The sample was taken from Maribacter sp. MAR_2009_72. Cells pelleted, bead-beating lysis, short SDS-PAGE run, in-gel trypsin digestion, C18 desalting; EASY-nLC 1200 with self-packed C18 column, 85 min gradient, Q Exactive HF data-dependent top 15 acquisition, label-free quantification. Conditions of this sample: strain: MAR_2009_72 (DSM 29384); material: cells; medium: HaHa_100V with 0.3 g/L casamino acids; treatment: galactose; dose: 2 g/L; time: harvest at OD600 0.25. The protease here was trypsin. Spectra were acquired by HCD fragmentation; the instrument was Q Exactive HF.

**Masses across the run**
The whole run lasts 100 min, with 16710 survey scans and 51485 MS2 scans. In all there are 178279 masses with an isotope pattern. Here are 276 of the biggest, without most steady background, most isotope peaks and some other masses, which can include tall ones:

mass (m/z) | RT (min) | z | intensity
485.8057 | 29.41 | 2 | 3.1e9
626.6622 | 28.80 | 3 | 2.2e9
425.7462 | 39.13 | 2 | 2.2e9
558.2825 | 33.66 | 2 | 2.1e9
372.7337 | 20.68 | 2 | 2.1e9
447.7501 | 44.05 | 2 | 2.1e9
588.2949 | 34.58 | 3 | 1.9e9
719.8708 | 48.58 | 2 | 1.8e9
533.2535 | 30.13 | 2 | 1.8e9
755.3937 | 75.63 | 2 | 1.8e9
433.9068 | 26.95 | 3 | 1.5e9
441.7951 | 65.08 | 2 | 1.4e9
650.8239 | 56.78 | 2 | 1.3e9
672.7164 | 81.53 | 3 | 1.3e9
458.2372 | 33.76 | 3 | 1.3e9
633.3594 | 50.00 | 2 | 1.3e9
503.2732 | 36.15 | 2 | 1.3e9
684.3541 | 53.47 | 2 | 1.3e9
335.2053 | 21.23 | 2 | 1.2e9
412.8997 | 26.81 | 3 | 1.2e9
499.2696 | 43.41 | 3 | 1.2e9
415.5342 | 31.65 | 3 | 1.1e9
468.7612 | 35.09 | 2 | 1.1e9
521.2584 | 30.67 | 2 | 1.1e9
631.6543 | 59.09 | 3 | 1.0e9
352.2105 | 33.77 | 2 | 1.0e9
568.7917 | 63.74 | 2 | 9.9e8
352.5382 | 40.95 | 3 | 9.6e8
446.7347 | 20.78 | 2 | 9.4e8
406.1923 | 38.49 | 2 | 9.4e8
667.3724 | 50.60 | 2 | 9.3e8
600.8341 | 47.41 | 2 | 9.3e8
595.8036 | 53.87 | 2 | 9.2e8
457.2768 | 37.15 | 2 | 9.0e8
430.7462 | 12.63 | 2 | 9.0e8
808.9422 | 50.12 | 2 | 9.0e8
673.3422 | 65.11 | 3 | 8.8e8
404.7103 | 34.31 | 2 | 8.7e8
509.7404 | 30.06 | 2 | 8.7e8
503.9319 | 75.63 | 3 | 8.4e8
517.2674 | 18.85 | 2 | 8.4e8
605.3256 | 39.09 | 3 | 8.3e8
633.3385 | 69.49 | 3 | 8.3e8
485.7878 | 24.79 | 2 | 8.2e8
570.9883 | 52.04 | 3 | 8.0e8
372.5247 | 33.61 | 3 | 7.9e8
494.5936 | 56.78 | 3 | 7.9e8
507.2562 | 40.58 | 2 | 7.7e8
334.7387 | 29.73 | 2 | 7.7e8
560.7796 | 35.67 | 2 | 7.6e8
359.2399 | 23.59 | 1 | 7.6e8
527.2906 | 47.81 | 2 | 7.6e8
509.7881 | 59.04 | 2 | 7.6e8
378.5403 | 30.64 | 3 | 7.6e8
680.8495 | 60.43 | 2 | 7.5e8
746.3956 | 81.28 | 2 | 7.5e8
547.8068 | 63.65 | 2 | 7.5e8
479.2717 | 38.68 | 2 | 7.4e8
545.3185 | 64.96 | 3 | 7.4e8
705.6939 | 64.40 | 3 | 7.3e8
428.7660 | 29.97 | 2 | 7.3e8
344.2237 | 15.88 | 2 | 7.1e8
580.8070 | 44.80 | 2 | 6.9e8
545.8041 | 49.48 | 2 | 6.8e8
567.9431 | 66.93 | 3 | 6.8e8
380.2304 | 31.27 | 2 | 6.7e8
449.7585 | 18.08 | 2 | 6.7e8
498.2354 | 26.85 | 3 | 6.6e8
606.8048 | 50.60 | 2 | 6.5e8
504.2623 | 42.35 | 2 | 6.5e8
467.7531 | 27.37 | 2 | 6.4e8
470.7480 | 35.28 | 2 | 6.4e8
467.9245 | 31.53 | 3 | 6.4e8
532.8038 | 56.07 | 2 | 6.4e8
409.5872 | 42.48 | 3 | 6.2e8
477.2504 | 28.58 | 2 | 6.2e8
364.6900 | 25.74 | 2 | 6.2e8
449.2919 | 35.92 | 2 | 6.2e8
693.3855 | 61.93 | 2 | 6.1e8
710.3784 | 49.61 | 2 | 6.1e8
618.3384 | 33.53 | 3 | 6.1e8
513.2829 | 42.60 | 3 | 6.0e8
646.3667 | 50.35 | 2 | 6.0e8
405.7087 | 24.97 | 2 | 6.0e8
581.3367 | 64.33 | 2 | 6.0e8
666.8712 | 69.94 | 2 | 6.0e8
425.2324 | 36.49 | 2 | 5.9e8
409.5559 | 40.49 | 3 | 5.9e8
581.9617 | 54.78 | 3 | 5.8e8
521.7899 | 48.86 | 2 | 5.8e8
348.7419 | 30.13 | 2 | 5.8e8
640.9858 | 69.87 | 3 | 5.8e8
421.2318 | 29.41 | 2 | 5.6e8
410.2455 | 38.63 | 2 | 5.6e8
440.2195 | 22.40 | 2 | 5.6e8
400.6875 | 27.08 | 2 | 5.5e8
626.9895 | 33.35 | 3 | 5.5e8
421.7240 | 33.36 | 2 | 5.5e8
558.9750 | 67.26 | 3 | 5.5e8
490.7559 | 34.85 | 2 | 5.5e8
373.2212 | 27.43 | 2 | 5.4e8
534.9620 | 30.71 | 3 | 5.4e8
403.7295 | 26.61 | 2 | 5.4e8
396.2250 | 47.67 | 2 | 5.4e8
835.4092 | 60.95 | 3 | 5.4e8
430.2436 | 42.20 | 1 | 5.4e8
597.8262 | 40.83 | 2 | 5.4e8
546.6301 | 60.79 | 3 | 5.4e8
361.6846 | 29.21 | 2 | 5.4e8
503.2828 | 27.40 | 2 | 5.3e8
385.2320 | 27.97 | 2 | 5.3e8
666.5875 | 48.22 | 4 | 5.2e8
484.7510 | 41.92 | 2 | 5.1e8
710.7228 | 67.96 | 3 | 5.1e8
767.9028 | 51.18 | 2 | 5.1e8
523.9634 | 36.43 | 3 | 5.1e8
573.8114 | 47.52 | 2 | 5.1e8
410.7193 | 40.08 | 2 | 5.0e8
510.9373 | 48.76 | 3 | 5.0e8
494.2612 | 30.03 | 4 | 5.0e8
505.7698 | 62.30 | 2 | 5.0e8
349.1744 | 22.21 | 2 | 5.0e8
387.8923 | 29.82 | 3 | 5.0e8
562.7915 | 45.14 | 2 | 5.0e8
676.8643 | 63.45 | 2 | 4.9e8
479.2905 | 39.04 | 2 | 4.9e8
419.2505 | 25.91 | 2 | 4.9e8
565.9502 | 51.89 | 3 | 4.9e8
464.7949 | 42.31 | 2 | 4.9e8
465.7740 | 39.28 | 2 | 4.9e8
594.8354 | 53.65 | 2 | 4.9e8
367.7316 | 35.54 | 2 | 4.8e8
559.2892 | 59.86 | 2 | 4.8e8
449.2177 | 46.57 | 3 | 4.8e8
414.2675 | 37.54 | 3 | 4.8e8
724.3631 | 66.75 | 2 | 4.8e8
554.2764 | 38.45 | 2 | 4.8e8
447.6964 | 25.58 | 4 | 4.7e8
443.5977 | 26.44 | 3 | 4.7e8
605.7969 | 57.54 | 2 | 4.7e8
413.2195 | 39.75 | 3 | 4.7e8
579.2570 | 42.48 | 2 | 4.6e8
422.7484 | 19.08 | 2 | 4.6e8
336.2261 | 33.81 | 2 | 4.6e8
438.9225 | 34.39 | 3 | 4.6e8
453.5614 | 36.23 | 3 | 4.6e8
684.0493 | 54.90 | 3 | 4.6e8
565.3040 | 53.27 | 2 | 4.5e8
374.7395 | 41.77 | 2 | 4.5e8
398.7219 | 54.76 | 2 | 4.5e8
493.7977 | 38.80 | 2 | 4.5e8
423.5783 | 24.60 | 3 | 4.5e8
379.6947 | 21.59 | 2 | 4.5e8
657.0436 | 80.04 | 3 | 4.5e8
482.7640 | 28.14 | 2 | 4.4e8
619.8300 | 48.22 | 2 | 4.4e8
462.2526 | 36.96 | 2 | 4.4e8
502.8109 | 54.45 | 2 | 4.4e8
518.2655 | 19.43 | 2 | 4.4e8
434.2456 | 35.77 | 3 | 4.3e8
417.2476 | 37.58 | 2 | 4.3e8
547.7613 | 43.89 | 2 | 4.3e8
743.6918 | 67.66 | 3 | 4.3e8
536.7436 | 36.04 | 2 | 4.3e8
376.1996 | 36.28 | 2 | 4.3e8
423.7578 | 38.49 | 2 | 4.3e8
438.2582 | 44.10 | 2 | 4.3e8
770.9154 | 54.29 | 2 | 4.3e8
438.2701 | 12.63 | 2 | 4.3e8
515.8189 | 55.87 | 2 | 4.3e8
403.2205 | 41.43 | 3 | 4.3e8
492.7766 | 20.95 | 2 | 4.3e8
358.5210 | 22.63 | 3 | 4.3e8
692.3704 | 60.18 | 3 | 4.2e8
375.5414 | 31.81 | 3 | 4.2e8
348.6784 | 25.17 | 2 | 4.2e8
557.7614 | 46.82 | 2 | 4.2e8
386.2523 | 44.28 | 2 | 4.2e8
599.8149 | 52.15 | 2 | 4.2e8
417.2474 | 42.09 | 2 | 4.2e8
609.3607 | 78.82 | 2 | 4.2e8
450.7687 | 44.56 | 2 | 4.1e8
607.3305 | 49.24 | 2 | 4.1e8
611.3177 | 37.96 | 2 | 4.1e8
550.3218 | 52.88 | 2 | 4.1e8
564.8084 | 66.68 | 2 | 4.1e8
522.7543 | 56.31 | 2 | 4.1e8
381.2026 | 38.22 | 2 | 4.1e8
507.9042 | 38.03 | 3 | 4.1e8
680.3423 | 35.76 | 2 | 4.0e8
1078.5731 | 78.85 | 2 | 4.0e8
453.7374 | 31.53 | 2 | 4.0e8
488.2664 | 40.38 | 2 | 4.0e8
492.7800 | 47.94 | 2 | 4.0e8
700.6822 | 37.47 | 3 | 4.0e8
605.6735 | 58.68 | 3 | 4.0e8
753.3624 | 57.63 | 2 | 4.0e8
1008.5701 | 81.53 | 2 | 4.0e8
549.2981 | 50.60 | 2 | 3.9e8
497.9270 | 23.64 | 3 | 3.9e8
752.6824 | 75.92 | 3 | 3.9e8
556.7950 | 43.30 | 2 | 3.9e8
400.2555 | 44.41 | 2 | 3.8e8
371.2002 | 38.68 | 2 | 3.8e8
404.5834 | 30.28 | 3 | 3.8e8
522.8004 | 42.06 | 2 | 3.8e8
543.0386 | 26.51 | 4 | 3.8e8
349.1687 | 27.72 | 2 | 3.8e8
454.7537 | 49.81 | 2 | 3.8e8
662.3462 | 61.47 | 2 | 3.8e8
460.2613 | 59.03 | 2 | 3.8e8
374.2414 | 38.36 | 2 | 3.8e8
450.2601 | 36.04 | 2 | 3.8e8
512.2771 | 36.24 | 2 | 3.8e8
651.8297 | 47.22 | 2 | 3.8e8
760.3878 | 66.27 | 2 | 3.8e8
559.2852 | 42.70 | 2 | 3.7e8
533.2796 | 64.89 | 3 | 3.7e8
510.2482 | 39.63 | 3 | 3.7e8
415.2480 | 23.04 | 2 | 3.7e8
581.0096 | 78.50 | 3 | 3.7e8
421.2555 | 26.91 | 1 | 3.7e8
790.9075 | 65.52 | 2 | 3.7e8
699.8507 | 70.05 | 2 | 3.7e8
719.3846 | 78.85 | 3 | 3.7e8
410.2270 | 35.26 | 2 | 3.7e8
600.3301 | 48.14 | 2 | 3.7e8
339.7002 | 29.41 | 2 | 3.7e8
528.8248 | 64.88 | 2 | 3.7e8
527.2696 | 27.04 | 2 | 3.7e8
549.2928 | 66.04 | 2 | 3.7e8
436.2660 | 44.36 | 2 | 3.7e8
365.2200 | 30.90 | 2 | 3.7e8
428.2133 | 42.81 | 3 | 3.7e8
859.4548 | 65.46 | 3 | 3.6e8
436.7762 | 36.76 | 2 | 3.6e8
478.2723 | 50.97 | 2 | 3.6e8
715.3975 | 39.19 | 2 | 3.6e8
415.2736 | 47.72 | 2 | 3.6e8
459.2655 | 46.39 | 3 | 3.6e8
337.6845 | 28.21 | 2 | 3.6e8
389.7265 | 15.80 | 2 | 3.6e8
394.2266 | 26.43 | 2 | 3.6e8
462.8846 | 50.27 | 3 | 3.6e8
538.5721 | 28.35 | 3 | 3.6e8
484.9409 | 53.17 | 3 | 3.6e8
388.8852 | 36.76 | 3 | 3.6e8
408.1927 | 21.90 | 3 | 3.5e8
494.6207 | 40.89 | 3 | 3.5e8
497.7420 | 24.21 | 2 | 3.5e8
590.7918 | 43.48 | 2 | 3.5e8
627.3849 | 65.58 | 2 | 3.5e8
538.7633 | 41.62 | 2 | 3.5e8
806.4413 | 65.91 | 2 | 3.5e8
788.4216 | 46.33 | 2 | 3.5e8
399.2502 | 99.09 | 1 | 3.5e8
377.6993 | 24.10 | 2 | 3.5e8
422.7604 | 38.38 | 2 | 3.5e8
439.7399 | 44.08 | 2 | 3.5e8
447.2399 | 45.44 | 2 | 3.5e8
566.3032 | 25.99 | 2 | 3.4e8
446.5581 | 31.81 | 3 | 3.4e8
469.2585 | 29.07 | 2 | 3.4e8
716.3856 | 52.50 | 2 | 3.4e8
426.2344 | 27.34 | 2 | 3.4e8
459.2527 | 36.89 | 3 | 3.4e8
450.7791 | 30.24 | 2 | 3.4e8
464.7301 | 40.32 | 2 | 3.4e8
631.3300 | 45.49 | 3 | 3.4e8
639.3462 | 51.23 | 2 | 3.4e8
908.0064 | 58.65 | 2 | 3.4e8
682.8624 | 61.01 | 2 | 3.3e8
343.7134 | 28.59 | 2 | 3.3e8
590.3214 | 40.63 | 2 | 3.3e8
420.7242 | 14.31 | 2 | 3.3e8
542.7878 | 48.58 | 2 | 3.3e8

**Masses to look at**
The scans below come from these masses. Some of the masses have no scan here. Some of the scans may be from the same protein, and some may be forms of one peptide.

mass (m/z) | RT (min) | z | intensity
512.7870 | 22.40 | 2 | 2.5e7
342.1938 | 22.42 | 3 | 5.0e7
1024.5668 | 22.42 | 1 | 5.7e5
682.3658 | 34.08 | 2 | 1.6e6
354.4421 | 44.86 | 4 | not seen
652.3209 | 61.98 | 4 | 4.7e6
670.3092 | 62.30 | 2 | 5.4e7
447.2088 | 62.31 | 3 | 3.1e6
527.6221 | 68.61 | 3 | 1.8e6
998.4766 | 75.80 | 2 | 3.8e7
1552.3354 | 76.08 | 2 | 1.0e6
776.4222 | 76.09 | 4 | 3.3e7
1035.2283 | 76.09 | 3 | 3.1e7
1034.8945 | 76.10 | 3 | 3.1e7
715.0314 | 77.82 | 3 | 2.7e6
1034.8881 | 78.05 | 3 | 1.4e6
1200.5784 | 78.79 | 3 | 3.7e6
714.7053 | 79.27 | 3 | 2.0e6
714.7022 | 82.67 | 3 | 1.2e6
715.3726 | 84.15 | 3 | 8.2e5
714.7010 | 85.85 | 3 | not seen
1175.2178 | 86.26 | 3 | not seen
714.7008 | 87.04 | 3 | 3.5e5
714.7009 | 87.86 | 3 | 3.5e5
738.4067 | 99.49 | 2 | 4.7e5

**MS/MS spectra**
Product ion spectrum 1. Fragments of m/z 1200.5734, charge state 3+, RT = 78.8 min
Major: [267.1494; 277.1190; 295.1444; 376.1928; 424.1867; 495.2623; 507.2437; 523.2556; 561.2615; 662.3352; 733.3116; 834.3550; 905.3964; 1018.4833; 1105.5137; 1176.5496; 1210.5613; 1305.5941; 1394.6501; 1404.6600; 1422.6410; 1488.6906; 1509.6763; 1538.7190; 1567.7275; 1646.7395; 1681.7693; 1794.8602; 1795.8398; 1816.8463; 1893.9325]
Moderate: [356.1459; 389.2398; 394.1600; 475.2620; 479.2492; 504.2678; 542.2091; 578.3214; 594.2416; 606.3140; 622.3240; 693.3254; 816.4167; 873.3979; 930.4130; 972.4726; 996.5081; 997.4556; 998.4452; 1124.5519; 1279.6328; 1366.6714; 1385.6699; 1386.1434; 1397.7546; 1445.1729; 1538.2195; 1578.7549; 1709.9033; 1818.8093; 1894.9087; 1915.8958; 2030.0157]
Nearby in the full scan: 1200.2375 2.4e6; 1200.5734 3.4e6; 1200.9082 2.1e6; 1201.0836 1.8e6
Peak assignments: 389.2398 [y3 +LEK]; 504.2678 [y4 +D]; 662.3352 [y6 +SA]; 997.4556 [y9 +GYD]; 1210.5613 [y12 +GGV]; 1422.6410 [y14 +PD]; 1509.6763 [y15 +S]; 1646.7395 [y16 +H]; 1816.8463 [y18 +GI]; 1915.8958 [y19 +V]; 1394.6501 [y27(2+)]; 1445.1729 [y28(2+) +T]; 1488.6906 [y29(2+) +S]; 1538.2195 [y30(2+) +V]; 295.1444 [b2 +FF]; 424.1867 [b3 +E]; 523.2556 [b4 +V]; 622.3240 [b5 +V]; 1386.1434 [y27-NH3(2+)]; 1578.7549 [y31-H2O(2+)]; 1018.4833 [b9-H2O]; 1538.7190 [b30-H2O(2+)]; 267.1494 [a2]; 495.2623 [a4]; 277.1190 [internal FE]; 356.1459 [internal PEE]; 542.2091 [internal PEEAD]
Proposed sequence: FFEVVSTPEEADFALVGIHSPDGGVGYDSADLEK isolated at M+2 (0.90)

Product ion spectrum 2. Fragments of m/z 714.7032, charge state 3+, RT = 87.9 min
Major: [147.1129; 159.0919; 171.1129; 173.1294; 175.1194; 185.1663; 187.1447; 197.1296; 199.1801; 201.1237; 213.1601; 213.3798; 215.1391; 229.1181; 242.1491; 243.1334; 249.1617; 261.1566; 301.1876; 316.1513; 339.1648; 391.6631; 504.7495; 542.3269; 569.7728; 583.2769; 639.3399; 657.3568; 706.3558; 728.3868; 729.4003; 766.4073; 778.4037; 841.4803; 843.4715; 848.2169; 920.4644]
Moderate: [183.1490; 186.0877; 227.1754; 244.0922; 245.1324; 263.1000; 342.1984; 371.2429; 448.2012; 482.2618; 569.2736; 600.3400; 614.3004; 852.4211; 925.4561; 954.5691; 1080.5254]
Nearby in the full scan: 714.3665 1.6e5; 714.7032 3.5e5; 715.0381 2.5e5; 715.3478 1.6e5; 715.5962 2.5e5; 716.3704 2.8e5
Peak assignments: 147.1129 [y1 +K]; 301.1876 [y3 +GP]; 542.3269 [y5 +LQ]; 657.3568 [y6 +D]; 728.3868 [y7 +A]; 841.4803 [y8 +L]; 954.5691 [y9 +I]; 243.1334 [b2 +EL]; 639.3399 [y6-H2O]; 339.1648 [b3-H2O]; 215.1391 [a2]
Proposed sequence: ELNAELDTNTSILADLQGPK (0.90)

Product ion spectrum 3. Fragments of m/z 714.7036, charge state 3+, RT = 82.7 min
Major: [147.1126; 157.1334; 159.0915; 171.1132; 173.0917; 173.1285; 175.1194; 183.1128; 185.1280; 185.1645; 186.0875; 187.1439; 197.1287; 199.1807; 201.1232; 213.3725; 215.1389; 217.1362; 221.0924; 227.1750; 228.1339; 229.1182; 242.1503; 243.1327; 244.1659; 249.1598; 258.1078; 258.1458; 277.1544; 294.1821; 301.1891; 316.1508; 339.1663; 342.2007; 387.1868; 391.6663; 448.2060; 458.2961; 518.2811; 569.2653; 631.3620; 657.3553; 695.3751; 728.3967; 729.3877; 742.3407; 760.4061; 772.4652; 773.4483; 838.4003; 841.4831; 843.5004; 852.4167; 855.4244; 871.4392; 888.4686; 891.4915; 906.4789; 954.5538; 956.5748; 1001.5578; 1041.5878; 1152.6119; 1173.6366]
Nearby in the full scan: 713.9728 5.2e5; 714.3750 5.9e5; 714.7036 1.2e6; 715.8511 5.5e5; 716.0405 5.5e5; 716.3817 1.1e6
Same precursor as scan 2, but 5 min earlier. The peaks in common include scan 2's b2, y1, y3, y6, y7, y8 and y9.
Peak assignments: 147.1126 [y1 +K]; 244.1659 [y2 +P]; 301.1891 [y3 +G]; 657.3553 [y6 +DLQ]; 728.3967 [y7 +A]; 841.4831 [y8 +L]; 954.5538 [y9 +I]; 1041.5878 [y10 +S]; 243.1327 [b2 +EL]; 339.1663 [b3-H2O]; 215.1389 [a2]
Proposed sequence: ELNAELDTNTSILADLQGPK (0.90)

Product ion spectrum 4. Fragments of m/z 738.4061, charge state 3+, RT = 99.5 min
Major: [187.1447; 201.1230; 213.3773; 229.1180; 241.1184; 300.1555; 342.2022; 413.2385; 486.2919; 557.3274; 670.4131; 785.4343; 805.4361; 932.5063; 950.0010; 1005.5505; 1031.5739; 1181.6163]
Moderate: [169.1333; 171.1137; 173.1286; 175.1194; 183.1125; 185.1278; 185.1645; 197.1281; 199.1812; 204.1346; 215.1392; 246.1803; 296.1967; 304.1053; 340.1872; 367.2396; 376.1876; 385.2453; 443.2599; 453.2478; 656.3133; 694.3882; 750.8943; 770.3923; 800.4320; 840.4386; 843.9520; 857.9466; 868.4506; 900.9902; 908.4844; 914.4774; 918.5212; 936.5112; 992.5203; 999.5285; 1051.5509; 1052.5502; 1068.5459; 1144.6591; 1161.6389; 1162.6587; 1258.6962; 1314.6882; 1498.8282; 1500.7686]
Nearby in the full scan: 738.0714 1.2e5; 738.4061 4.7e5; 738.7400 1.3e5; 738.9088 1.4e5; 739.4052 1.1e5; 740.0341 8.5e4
Peak assignments: 175.1194 [y1 +R]; 1500.7686 [y13]; 750.8943 [y13(2+)]; 800.4320 [y14(2+) +V]; 857.9466 [y15(2+) +D]; 914.4774 [y16(2+) +L]; 950.0010 [y17(2+) +A]; 999.5285 [y18(2+) +V]; 215.1392 [b2 +LT]; 385.2453 [b4 +VA]; 197.1281 [b2-H2O]; 296.1967 [b3-H2O]; 367.2396 [b4-H2O]; 187.1447 [a2]
Proposed sequence: LTVALDVTINEDLRNEGIAR isolated at M+1 (0.90)

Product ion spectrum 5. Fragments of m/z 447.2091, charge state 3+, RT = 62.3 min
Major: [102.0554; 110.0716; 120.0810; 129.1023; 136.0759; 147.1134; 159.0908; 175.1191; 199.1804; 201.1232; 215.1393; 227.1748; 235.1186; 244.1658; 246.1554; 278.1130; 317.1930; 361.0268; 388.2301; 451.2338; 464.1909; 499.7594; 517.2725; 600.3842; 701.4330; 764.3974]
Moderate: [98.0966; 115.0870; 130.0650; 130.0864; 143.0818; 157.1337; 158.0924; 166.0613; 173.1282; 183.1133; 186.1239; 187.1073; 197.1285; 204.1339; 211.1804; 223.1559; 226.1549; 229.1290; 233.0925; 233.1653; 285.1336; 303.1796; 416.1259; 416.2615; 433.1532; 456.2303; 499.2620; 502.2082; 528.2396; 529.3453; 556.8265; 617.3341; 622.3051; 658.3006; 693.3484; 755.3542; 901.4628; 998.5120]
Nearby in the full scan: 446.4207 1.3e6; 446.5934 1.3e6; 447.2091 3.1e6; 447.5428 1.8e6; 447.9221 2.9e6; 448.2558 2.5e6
Peak assignments: 175.1191 [y1 +R]; 246.1554 [y2 +A]; 317.1930 [y3 +A]; 388.2301 [y4 +A]; 517.2725 [y5 +E]; 278.1130 [b2 +YN]; 464.1909 [b3 +W]; 158.0924 [y1-NH3]; 229.1290 [y2-NH3]; 499.2620 [y5-H2O]; 433.1532 [internal WMD]; 102.0554 [immonium E]; 136.0759 [immonium Y]; 159.0908 [immonium W]
Proposed sequence: YNWMDIEAAAR (0.99)

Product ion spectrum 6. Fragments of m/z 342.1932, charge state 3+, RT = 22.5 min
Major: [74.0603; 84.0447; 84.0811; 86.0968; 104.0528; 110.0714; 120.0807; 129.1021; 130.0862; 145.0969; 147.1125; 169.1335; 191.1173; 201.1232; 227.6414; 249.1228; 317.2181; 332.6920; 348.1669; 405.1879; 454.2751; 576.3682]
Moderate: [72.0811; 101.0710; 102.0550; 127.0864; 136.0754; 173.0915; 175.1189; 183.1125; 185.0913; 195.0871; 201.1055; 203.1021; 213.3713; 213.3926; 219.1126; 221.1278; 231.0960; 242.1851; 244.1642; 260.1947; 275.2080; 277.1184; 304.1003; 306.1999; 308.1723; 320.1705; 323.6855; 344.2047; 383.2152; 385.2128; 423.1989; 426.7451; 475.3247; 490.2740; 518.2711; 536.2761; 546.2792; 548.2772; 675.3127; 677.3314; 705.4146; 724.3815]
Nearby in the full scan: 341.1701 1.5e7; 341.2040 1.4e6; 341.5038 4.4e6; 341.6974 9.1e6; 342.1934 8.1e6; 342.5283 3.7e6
Peak assignments: 147.1125 [y1 +K]; 74.0603 [y1(2+)]; 275.2080 [y2 +K]; 475.3247 [y4 +SL]; 576.3682 [y5 +T]; 705.4146 [y6 +E]; 426.7451 [y7(2+) +F]; 173.0915 [b2 +TA]; 129.1021 [y1-H2O]; 130.0862 [y1-NH3]; 344.2047 [y6-H2O(2+)]; 145.0969 [a2]; 84.0447 [immonium E-H2O]; 84.0811 [immonium K-NH3]; 86.0968 [immonium L/I]; 102.0550 [immonium E]; 120.0807 [immonium F]
Proposed sequence: TAFETSLKK (0.99)

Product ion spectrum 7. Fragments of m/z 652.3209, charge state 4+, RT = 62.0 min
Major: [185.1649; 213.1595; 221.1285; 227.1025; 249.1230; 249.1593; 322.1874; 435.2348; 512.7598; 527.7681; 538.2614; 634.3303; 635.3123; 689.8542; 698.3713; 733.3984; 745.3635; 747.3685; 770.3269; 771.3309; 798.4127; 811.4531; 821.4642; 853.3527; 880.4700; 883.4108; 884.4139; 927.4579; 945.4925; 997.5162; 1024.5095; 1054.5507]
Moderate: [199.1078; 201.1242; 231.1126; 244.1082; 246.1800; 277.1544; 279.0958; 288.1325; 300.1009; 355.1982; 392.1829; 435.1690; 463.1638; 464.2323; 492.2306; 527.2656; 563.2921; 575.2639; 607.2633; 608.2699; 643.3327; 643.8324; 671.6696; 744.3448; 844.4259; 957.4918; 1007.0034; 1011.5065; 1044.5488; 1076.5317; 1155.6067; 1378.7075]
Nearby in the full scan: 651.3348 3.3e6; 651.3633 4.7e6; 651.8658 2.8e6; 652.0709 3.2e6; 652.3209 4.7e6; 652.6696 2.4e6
Peak assignments: 322.1874 [y2 +FR]; 538.2614 [y4 +SE]; 798.4127 [y6 +FI]; 927.4579 [y7 +E]; 464.2323 [y7(2+)]; 1024.5095 [y8 +P]; 512.7598 [y8(2+)]; 1378.7075 [y11 +PEK]; 689.8542 [y11(2+)]; 747.3685 [y12(2+) +D]; 1007.0034 [y16(2+)]; 671.6696 [y16(3+)]; 300.1009 [b3-NH3]; 463.1638 [b4-NH3]; 575.2639 [b5-H2O]; 853.3527 [b7-H2O]; 355.1982 [internal PEK]; 392.1829 [internal IYD]
Proposed sequence: QGMYIYDIKDPEKPEFISEFR isolated at M+1 (0.90)

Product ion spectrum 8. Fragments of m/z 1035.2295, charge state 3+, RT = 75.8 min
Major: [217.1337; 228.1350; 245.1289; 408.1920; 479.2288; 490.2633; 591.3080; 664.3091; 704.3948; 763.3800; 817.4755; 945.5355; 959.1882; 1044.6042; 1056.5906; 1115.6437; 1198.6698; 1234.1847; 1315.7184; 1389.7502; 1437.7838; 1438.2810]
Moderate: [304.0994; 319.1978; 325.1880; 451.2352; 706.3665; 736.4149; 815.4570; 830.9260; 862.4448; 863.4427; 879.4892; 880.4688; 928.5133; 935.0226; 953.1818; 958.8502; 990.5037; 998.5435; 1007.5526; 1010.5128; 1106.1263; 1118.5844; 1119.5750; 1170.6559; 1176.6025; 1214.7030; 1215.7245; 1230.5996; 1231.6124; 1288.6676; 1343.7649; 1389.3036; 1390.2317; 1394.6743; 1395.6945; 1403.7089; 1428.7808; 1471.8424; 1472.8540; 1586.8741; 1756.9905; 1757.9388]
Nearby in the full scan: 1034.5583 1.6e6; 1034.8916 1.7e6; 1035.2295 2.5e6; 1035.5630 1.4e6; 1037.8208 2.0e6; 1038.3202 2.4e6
Peak assignments: 319.1978 [y3 +TAK]; 490.2633 [y5 +GN]; 591.3080 [y6 +T]; 704.3948 [y7 +L]; 817.4755 [y8 +L]; 945.5355 [y9 +Q]; 1044.6042 [y10 +V]; 1115.6437 [y11 +A]; 1214.7030 [y12 +V]; 1343.7649 [y13 +E]; 1471.8424 [y14 +K]; 736.4149 [y14(2+)]; 1586.8741 [y15 +D]; 1756.9905 [y17 +GL]; 1056.5906 [y20(2+) +VQQ]; 1106.1263 [y21(2+) +V]; 1198.6698 [y23(2+) +GQ]; 1234.1847 [y24(2+) +A]; 1315.7184 [y25(2+) +Y]; 1437.7838 [y27(2+) +PF]; 958.8502 [y27(3+)]; 228.1350 [b2 +NL]; 325.1880 [b3 +P]; 706.3665 [b6 +FYA]; 763.3800 [b7 +G]; 990.5037 [b9 +QV]; 928.5133 [y9-NH3]; 998.5435 [y19-NH3(2+)]; 1428.7808 [y27-H2O(2+)]; 217.1337 [internal PF-CO]; 245.1289 [internal PF]; 408.1920 [internal PFY]; 479.2288 [internal PFYA]; 664.3091 [internal PFYAGQ]; 959.1882 [y27(3+) isotope]; 1438.2810 [y27(2+) isotope]; 1472.8540 [y14 isotope]
Proposed sequence: NLPFYAGQVVQQGLDKEVAVQLLTGNTAK isolated at M+2 (0.99)

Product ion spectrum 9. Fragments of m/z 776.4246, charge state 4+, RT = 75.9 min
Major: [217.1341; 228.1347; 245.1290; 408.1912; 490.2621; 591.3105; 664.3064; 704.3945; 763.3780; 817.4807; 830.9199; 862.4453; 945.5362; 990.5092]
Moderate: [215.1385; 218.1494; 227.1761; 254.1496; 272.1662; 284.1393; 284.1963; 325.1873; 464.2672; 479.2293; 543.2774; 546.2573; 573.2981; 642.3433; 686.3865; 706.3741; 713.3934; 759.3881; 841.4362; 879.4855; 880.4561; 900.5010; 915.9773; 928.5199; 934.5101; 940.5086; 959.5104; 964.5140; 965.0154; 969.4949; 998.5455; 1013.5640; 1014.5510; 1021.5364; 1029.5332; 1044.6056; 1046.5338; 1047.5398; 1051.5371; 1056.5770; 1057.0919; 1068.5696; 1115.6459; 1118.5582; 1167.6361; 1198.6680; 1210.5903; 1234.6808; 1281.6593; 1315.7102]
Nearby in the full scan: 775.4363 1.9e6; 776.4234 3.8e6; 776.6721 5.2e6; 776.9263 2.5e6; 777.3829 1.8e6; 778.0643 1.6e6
Peak assignments: 218.1494 [y2 +AK]; 490.2621 [y5 +GNT]; 591.3105 [y6 +T]; 704.3945 [y7 +L]; 817.4807 [y8 +L]; 945.5362 [y9 +Q]; 1044.6056 [y10 +V]; 1115.6459 [y11 +A]; 1198.6680 [y23(2+)]; 1315.7102 [y25(2+) +YA]; 228.1347 [b2 +NL]; 325.1873 [b3 +P]; 763.3780 [b7]; 990.5092 [b9 +QV]; 1029.5332 [b19(2+)]; 573.2981 [y6-H2O]; 686.3865 [y7-H2O]; 464.2672 [y9-H2O(2+)]; 934.5101 [y18-NH3(2+)]; 998.5455 [y19-NH3(2+)]; 215.1385 [internal LT]; 217.1341 [internal PF-CO]; 227.1761 [internal LL]; 245.1290 [internal PF]; 408.1912 [internal PFY]; 479.2293 [internal PFYA]; 664.3064 [internal PFYAGQ]
Proposed sequence: NLPFYAGQVVQQGLDKEVAVQLLTGNTAK isolated at M+1 (0.98)

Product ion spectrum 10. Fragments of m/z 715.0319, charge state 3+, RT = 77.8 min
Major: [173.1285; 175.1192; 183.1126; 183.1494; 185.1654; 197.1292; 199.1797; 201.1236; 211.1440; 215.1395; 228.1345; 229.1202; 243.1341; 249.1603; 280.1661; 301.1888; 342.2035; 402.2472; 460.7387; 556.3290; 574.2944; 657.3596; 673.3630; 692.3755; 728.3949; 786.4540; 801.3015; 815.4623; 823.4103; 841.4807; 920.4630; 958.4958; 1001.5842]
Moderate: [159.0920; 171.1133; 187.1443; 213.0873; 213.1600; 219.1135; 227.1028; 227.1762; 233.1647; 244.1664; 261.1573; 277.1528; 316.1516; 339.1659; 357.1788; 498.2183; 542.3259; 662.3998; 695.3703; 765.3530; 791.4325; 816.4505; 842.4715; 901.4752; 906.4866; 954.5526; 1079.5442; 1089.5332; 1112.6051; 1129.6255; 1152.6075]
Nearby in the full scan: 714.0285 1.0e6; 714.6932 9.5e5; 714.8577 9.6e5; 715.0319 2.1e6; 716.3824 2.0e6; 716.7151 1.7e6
Relative to scan 3, this peptide measures about 0.98 Da heavier. Shared peaks include that scan's b2, y2, y3, y6, y7, y8 and y9.
Peak assignments: 244.1664 [y2 +PK]; 301.1888 [y3 +G]; 542.3259 [y5 +LQ]; 657.3596 [y6 +D]; 728.3949 [y7 +A]; 841.4807 [y8 +L]; 954.5526 [y9 +I]; 243.1341 [b2 +EL]; 357.1788 [b3 +N]; 339.1659 [b3-H2O]; 215.1395 [a2]
Proposed sequence: ELNAELDTN[Deamidated]TSILADLQGPK (0.75) or ELNAELDTNTSILADLQGPK isolated at M+1 (0.15)

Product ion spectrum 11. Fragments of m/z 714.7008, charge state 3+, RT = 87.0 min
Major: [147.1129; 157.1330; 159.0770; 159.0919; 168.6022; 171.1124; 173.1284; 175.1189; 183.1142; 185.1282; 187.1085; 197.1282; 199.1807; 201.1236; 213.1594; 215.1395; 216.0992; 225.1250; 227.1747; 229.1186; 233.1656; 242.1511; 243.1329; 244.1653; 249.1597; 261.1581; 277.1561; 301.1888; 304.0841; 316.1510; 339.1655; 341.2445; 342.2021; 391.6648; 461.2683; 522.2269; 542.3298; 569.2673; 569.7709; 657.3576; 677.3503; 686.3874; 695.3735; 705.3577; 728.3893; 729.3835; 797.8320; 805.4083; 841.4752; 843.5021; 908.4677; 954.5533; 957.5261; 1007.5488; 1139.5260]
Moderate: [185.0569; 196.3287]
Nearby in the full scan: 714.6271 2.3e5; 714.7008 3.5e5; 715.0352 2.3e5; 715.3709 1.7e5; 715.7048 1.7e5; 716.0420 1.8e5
The same precursor as scan 2. Recurring here: scan 2's b2, y1, y3, y5, y6, y7, y8 and y9.
Peak assignments: 147.1129 [y1 +K]; 244.1653 [y2 +P]; 301.1888 [y3 +G]; 542.3298 [y5 +LQ]; 657.3576 [y6 +D]; 728.3893 [y7 +A]; 841.4752 [y8 +L]; 954.5533 [y9 +I]; 243.1329 [b2 +EL]; 225.1250 [b2-H2O]; 339.1655 [b3-H2O]; 215.1395 [a2]
Proposed sequence: ELNAELDTNTSILADLQGPK (0.90)

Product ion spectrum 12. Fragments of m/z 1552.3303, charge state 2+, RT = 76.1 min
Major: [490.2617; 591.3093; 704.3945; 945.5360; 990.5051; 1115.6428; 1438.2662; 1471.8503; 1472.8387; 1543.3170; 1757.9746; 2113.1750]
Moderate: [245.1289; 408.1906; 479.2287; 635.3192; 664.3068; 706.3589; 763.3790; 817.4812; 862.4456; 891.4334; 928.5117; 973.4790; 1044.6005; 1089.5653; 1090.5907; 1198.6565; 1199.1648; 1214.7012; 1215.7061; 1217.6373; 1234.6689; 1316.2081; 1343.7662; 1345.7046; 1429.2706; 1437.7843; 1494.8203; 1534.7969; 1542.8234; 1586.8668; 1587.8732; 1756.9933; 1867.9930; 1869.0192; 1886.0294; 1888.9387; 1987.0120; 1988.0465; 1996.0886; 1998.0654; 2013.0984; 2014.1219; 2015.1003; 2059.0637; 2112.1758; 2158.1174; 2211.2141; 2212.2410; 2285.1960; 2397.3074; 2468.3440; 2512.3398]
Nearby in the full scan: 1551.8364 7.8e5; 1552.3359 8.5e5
Peak assignments: 490.2617 [y5]; 591.3093 [y6 +T]; 704.3945 [y7 +L]; 817.4812 [y8 +L]; 945.5360 [y9 +Q]; 1044.6005 [y10 +V]; 1115.6428 [y11 +A]; 1214.7012 [y12 +V]; 1343.7662 [y13 +E]; 1471.8503 [y14 +K]; 1586.8668 [y15 +D]; 1756.9933 [y17 +GL]; 1886.0294 [y18 +Q[Deamidated]]; 2113.1750 [y20 +VQ]; 2212.2410 [y21 +V]; 2397.3074 [y23 +GQ]; 1199.1648 [y23(2+)]; 2468.3440 [y24 +A]; 1234.6689 [y24(2+)]; 1316.2081 [y25(2+) +Y]; 1438.2662 [y27(2+) +PF]; 1494.8203 [y28(2+) +L]; 635.3192 [b5]; 706.3589 [b6 +A]; 763.3790 [b7 +G]; 891.4334 [b8 +Q]; 990.5051 [b9 +V]; 1089.5653 [b10 +V]; 1217.6373 [b11 +Q]; 1888.9387 [b17]; 1988.0465 [b18 +V]; 2059.0637 [b19 +A]; 2158.1174 [b20 +V]; 2512.3398 [b23 +QLL]; 928.5117 [y9-NH3]; 1867.9930 [y18-H2O]; 1869.0192 [y18-NH3]; 1996.0886 [y19-H2O]; 1429.2706 [y27-H2O(2+)]; 973.4790 [b9-NH3]; 1542.8234 [prec-H2O(2+)]; 1543.3170 [prec-NH3(2+)]; 245.1289 [internal PF]; 408.1906 [internal PFY]; 479.2287 [internal PFYA]; 664.3068 [internal PFYAGQ]; 1215.7061 [y12 isotope]; 1587.8732 [y15 isotope]
Proposed sequence: NLPFYAGQVVQQ[Deamidated]GLDKEVAVQLLTGNTAK isolated at M+1 (0.90)

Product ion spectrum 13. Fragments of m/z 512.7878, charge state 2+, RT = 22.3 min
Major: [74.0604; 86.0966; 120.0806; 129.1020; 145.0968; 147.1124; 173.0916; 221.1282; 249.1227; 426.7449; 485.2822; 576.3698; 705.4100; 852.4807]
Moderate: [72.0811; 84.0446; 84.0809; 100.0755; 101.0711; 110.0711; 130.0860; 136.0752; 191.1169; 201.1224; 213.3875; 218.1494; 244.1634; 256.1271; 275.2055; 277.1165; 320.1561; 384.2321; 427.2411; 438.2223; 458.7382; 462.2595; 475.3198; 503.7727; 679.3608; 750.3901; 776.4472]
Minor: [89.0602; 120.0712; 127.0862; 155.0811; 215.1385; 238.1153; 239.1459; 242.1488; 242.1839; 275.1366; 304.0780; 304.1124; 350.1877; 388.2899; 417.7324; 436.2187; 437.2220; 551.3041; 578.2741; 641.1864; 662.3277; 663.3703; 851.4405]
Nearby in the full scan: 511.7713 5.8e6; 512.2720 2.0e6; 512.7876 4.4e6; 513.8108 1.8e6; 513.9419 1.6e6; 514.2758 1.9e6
Same neutral mass as scan 6, in a different charge state and at about the same time. Recurring here: scan 6's b2, y1, y2, y4, y5, y6 and y7(2+).
Peak assignments: 147.1124 [y1 +K]; 275.2055 [y2 +K]; 388.2899 [y3 +L]; 475.3198 [y4 +S]; 576.3698 [y5 +T]; 705.4100 [y6 +E]; 852.4807 [y7 +F]; 426.7449 [y7(2+)]; 462.2595 [y8(2+) +A]; 173.0916 [b2 +TA]; 320.1561 [b3 +F]; 129.1020 [y1-H2O]; 130.0860 [y1-NH3]; 417.7324 [y7-H2O(2+)]; 155.0811 [b2-H2O]; 74.0604 [a1]; 145.0968 [a2]; 503.7727 [prec-H2O(2+)]; 201.1224 [internal SL]; 242.1839 [internal LK]; 249.1227 [internal FE-CO]; 277.1165 [internal FE]; 84.0446 [immonium E-H2O]; 84.0809 [immonium K-NH3]; 86.0966 [immonium L/I]; 120.0806 [immonium F]
Proposed sequence: TAFETSLKK (0.99)

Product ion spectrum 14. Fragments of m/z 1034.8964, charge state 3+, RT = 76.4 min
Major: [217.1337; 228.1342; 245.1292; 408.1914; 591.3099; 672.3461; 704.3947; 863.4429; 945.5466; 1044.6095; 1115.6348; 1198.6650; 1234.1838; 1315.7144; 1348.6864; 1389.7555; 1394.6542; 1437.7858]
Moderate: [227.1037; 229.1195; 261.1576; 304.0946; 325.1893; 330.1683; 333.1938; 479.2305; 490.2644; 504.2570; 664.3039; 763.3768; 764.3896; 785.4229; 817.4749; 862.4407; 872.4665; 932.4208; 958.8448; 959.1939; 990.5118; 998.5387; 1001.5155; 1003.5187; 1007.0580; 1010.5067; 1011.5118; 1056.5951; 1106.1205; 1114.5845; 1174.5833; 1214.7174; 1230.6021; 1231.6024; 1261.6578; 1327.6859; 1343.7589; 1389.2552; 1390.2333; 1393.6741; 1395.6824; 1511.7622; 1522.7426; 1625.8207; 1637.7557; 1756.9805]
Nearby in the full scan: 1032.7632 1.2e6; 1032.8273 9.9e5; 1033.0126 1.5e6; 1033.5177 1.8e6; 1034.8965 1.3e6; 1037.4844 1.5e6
Peak assignments: 490.2644 [y5]; 591.3099 [y6 +T]; 704.3947 [y7 +L]; 817.4749 [y8 +L]; 945.5466 [y9 +Q]; 1044.6095 [y10 +V]; 1115.6348 [y11 +A]; 1214.7174 [y12 +V]; 1343.7589 [y13 +E]; 1756.9805 [y17]; 1007.0580 [y19(2+) +QQ]; 1056.5951 [y20(2+) +V]; 1106.1205 [y21(2+) +V]; 1198.6650 [y23(2+) +GQ]; 1234.1838 [y24(2+) +A]; 1315.7144 [y25(2+) +Y]; 1389.2552 [y26(2+) +F]; 1437.7858 [y27(2+) +P]; 228.1342 [b2 +NL]; 325.1893 [b3 +P]; 763.3768 [b7]; 990.5118 [b9 +QV]; 785.4229 [y15-NH3(2+)]; 998.5387 [y19-NH3(2+)]; 1327.6859 [b12-H2O]; 408.1914 [internal PFY]; 479.2305 [internal PFYA]; 1389.7555 [y26(2+) isotope]
Proposed sequence: NLPFYAGQVVQQGLDKEVAVQLLTGNTAK isolated at M+1 (0.99)

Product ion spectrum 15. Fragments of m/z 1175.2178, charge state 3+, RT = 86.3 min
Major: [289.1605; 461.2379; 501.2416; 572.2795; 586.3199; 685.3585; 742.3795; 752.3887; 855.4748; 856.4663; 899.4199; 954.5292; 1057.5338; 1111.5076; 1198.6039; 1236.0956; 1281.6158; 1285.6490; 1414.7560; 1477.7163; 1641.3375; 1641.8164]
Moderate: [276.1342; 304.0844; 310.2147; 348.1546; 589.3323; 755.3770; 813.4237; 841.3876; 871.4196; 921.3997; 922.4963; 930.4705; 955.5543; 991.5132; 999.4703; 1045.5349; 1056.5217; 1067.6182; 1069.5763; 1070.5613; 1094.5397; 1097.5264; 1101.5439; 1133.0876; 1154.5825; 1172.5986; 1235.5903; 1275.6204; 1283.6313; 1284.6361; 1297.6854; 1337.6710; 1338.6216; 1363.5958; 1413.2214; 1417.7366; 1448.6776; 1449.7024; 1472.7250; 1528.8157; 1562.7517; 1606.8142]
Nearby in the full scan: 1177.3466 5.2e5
Peak assignments: 589.3323 [y5]; 752.3887 [y6 +Y]; 922.4963 [y8 +GI]; 1069.5763 [y9 +F]; 1198.6039 [y10 +E]; 1285.6490 [y11 +S]; 1448.6776 [y12 +Y]; 1562.7517 [y13 +N]; 1236.0956 [y21(2+)]; 1283.6313 [y22-H2O(2+)]; 1449.7024 [y26-H2O(2+)]; 921.3997 [b9-H2O]
Proposed sequence: EYSLNSSGTIYTDFDGPINYSEFGIYSQVQK isolated at M+1 (0.90)

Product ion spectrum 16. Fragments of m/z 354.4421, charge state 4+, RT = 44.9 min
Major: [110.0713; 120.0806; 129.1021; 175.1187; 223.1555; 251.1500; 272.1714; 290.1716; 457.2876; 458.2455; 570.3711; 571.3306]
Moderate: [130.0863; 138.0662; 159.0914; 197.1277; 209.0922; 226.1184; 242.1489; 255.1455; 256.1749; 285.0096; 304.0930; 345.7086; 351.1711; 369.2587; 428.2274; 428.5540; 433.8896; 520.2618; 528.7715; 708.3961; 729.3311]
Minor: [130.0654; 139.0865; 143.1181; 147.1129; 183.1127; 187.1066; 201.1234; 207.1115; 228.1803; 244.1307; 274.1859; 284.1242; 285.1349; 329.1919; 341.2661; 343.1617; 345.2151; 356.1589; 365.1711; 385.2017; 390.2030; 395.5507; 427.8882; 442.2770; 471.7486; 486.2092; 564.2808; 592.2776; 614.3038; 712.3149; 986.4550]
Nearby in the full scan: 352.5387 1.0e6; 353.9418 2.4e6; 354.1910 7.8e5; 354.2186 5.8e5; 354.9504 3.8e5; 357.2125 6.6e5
Peak assignments: 175.1187 [y1 +R]; 272.1714 [y2 +P]; 458.2455 [y3 +W]; 571.3306 [y4 +I]; 708.3961 [y5 +H]; 428.2274 [y6(2+) +F]; 471.7486 [y7(2+) +S]; 528.7715 [y8(2+) +N]; 395.5507 [y9(3+) +K]; 433.8896 [y10(3+) +D]; 255.1455 [y2-NH3]; 520.2618 [y8-NH3(2+)]; 201.1234 [a2]; 223.1555 [internal HI-CO]; 244.1307 [internal DK]; 251.1500 [internal HI]; 285.1349 [internal FH]; 486.2092 [internal NSFH]; 110.0713 [immonium H]; 120.0806 [immonium F]; 159.0914 [immonium W]
Proposed sequence: LDKNSFHIWPR isolated at M+2 (0.99)

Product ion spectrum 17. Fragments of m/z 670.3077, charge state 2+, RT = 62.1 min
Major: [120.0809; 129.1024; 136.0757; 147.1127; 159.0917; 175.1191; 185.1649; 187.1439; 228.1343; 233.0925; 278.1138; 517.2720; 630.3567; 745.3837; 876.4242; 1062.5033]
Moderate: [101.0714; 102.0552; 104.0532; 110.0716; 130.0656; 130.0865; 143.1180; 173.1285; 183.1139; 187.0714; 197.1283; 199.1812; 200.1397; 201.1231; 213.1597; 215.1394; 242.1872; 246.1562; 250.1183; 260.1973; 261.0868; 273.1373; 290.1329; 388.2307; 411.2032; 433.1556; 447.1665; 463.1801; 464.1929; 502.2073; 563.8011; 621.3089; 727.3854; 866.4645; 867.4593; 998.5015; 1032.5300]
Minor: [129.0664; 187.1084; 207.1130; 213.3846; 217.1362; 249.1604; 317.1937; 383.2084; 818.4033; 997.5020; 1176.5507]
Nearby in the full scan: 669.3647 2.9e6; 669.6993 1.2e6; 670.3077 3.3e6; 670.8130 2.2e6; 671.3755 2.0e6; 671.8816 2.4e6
The same neutral mass as scan 5, in a different charge state and at about the same time. Recurring here: that scan's b2, b3, y1, y2, y3, y4 and y5.
Peak assignments: 175.1191 [y1 +R]; 246.1562 [y2 +A]; 317.1937 [y3 +A]; 388.2307 [y4 +A]; 517.2720 [y5 +E]; 630.3567 [y6 +I]; 745.3837 [y7 +D]; 876.4242 [y8 +M]; 1062.5033 [y9 +W]; 1176.5507 [y10 +N]; 278.1138 [b2 +YN]; 464.1929 [b3 +W]; 261.0868 [b2-NH3]; 447.1665 [b3-NH3]; 250.1183 [a2]; 433.1556 [internal WMD]; 102.0552 [immonium E]; 104.0532 [immonium M]; 136.0757 [immonium Y]; 159.0917 [immonium W]
Proposed sequence: YNWMDIEAAAR (0.99)

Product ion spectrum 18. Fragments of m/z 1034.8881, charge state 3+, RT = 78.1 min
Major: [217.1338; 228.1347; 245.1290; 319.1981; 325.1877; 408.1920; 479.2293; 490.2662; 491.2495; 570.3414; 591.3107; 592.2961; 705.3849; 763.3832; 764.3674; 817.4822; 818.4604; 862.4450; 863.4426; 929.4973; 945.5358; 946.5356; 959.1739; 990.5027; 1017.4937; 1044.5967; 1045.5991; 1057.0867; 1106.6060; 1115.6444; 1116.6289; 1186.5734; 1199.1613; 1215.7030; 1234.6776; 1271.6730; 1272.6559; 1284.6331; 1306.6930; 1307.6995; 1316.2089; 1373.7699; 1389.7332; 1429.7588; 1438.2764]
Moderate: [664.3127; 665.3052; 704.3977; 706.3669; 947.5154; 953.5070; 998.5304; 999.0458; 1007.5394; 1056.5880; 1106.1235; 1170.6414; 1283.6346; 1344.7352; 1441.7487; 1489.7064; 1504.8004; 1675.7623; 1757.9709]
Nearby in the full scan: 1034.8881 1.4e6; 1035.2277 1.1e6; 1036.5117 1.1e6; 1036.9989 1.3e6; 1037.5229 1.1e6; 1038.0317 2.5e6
Peak assignments: 319.1981 [y3 +TAK]; 491.2495 [y5 +GN[Deamidated]]; 592.2961 [y6 +T]; 705.3849 [y7 +L]; 818.4604 [y8 +L]; 946.5356 [y9 +Q]; 1045.5991 [y10 +V]; 1116.6289 [y11 +A]; 1215.7030 [y12 +V]; 1344.7352 [y13 +E]; 1757.9709 [y17]; 1007.5394 [y19(2+) +QQ]; 1057.0867 [y20(2+) +V]; 1106.6060 [y21(2+) +V]; 1170.6414 [y22(2+) +Q]; 1199.1613 [y23(2+) +G]; 1234.6776 [y24(2+) +A]; 1316.2089 [y25(2+) +Y]; 1389.7332 [y26(2+) +F]; 1438.2764 [y27(2+) +P]; 228.1347 [b2 +NL]; 325.1877 [b3 +P]; 706.3669 [b6 +FYA]; 763.3832 [b7 +G]; 990.5027 [b9 +QV]; 1306.6930 [b24(2+)]; 929.4973 [y9-NH3]; 998.5304 [y19-H2O(2+)]; 999.0458 [y19-NH3(2+)]; 1307.6995 [y25-NH3(2+)]; 1429.7588 [y27-NH3(2+)]; 217.1338 [internal PF-CO]; 245.1290 [internal PF]; 408.1920 [internal PFY]; 479.2293 [internal PFYA]; 664.3127 [internal PFYAGQ]
Proposed sequence: NLPFYAGQVVQQGLDKEVAVQLLTGN[Deamidated]TAK (0.95)

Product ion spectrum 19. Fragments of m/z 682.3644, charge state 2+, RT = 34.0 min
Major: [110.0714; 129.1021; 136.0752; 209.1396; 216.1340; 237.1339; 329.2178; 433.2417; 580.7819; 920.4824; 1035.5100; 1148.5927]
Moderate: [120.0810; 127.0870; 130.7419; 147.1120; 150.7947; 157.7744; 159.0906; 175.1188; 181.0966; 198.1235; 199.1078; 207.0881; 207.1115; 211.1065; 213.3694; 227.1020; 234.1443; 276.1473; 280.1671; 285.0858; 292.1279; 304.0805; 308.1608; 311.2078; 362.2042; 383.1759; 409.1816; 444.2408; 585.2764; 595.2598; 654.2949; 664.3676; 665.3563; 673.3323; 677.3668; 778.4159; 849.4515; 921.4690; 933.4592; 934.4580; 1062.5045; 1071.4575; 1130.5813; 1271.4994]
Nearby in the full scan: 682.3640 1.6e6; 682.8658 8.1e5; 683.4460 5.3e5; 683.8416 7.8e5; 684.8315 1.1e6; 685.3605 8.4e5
Peak assignments: 175.1188 [y1 +R]; 921.4690 [y8]; 1035.5100 [y9 +N]; 1148.5927 [y10 +L]; 216.1340 [b2 +SK]; 329.2178 [b3 +L]; 1130.5813 [y10-H2O]; 198.1235 [b2-H2O]; 199.1078 [b2-NH3]; 311.2078 [b3-H2O]
Proposed sequence: SKLNTTDKAETR (0.80)

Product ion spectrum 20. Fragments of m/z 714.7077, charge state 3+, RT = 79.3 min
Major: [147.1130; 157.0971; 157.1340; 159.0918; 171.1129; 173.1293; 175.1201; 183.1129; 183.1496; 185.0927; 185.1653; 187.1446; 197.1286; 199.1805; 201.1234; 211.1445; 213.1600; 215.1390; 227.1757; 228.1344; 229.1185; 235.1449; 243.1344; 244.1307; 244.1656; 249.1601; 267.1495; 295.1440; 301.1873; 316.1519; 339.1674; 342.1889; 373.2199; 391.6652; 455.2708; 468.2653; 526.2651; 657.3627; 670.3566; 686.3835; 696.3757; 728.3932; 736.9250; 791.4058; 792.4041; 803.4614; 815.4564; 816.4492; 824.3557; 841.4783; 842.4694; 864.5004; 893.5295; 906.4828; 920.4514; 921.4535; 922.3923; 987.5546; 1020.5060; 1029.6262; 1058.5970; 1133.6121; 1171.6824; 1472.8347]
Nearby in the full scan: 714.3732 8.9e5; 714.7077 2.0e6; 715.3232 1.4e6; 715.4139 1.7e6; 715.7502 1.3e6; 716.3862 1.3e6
The same precursor as scan 3, but 3 min earlier. The peaks in common include that scan's b2, y1, y2, y3, y6, y7 and y8.
Peak assignments: 147.1130 [y1 +K]; 244.1656 [y2 +P]; 301.1873 [y3 +G]; 657.3627 [y6 +DLQ]; 728.3932 [y7 +A]; 841.4783 [y8 +L]; 243.1344 [b2 +EL]; 339.1674 [b3-H2O]; 215.1390 [a2]
Proposed sequence: ELNAELDTNTSILADLQGPK (0.90)

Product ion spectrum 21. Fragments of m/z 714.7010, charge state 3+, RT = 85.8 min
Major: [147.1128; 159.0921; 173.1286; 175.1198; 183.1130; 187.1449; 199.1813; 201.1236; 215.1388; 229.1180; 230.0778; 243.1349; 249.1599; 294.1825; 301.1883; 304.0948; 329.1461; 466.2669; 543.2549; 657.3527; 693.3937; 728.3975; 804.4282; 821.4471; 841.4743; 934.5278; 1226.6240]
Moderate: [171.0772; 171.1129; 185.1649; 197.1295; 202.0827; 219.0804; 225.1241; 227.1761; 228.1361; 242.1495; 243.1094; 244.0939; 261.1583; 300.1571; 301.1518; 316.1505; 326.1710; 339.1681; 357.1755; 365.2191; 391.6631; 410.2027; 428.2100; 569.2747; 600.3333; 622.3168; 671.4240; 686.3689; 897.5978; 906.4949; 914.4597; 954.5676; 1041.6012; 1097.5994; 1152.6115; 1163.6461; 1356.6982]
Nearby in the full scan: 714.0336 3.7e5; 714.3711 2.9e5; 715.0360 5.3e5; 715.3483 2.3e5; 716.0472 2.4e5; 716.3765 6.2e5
Same precursor as scan 11. The peaks in common include that scan's b2, y1, y3, y6, y7, y8 and y9.
Peak assignments: 147.1128 [y1 +K]; 301.1883 [y3 +GP]; 657.3527 [y6 +DLQ]; 728.3975 [y7 +A]; 841.4743 [y8 +L]; 954.5676 [y9 +I]; 1041.6012 [y10 +S]; 243.1349 [b2 +EL]; 357.1755 [b3 +N]; 428.2100 [b4 +A]; 225.1241 [b2-H2O]; 339.1681 [b3-H2O]; 410.2027 [b4-H2O]; 215.1388 [a2]; 300.1571 [internal LAD]
Proposed sequence: ELNAELDTNTSILADLQGPK (0.99)

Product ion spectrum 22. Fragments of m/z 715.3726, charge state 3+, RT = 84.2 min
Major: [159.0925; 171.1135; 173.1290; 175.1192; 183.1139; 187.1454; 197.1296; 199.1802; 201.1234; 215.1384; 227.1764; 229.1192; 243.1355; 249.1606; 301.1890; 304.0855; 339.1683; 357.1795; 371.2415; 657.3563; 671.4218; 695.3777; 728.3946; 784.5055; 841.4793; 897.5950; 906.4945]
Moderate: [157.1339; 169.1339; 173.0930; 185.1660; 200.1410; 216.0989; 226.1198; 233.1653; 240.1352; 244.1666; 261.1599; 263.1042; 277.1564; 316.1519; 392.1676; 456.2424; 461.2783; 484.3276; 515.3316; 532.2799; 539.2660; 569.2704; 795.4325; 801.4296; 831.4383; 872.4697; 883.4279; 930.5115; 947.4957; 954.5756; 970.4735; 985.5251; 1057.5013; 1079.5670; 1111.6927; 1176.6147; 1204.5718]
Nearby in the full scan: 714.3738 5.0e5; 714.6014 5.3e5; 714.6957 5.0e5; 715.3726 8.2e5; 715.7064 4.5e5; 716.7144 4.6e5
Peak assignments: 244.1666 [y2 +PK]; 301.1890 [y3 +G]; 657.3563 [y6 +DLQ]; 728.3946 [y7 +A]; 841.4793 [y8 +L]; 954.5756 [y9 +I]; 243.1355 [b2 +EL]; 357.1795 [b3 +N]; 339.1683 [b3-H2O]; 215.1384 [a2]
Proposed sequence: ELNAELDTNTSILADLQGPK isolated at M+2 (0.90)

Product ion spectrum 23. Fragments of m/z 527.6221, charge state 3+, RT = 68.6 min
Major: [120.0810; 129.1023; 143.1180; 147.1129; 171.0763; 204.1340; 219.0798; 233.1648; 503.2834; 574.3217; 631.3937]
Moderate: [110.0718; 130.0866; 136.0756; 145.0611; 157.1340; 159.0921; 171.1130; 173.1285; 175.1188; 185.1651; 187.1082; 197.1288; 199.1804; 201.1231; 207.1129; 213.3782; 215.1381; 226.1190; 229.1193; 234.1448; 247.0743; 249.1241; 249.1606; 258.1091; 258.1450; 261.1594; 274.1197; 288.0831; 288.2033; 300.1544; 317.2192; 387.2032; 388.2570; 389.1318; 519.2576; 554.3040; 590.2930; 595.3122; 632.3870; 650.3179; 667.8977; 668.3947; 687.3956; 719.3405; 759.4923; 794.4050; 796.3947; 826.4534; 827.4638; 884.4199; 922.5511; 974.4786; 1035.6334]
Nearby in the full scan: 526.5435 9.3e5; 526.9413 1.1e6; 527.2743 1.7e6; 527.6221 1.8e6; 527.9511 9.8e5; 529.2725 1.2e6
Peak assignments: no ion series assigned
Proposed sequence: unassigned

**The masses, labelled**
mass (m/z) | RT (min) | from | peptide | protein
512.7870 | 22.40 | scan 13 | TAFETSLKK | -
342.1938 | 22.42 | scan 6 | TAFETSLKK | -
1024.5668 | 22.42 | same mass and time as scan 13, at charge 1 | TAFETSLKK | -
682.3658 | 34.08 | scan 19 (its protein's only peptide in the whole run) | SKLNTTDKAETR (uncertain) | Integrase (A0A223V828), if the peptide is right (rests on one peptide)
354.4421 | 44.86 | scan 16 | LDKNSFHIWPR isolated at M+2 | -
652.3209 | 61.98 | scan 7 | QGMYIYDIKDPEKPEFISEFR isolated at M+1 | -
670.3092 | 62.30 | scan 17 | YNWMDIEAAAR | -
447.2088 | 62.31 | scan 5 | YNWMDIEAAAR | -
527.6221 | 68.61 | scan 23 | unknown | -
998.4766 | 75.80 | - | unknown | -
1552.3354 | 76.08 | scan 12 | NLPFYAGQVVQQ[Deamidated]GLDKEVAVQLLTGNTAK isolated at M+1 | -
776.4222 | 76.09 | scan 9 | NLPFYAGQVVQQGLDKEVAVQLLTGNTAK isolated at M+1 | -
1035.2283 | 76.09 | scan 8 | NLPFYAGQVVQQGLDKEVAVQLLTGNTAK isolated at M+2 | -
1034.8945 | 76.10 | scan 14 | NLPFYAGQVVQQGLDKEVAVQLLTGNTAK isolated at M+1 | -
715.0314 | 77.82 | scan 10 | ELNAELDTN[Deamidated]TSILADLQGPK (uncertain) | -
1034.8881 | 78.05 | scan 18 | NLPFYAGQVVQQGLDKEVAVQLLTGN[Deamidated]TAK | -
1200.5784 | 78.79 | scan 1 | FFEVVSTPEEADFALVGIHSPDGGVGYDSADLEK isolated at M+2 | -
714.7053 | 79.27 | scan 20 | ELNAELDTNTSILADLQGPK | -
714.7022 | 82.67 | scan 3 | ELNAELDTNTSILADLQGPK | -
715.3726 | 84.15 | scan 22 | ELNAELDTNTSILADLQGPK isolated at M+2 | -
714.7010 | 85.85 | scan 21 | ELNAELDTNTSILADLQGPK | -
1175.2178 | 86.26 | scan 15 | EYSLNSSGTIYTDFDGPINYSEFGIYSQVQK isolated at M+1 | -
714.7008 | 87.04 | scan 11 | ELNAELDTNTSILADLQGPK | -
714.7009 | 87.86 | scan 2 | ELNAELDTNTSILADLQGPK | -
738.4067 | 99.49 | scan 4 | LTVALDVTINEDLRNEGIAR isolated at M+1 | -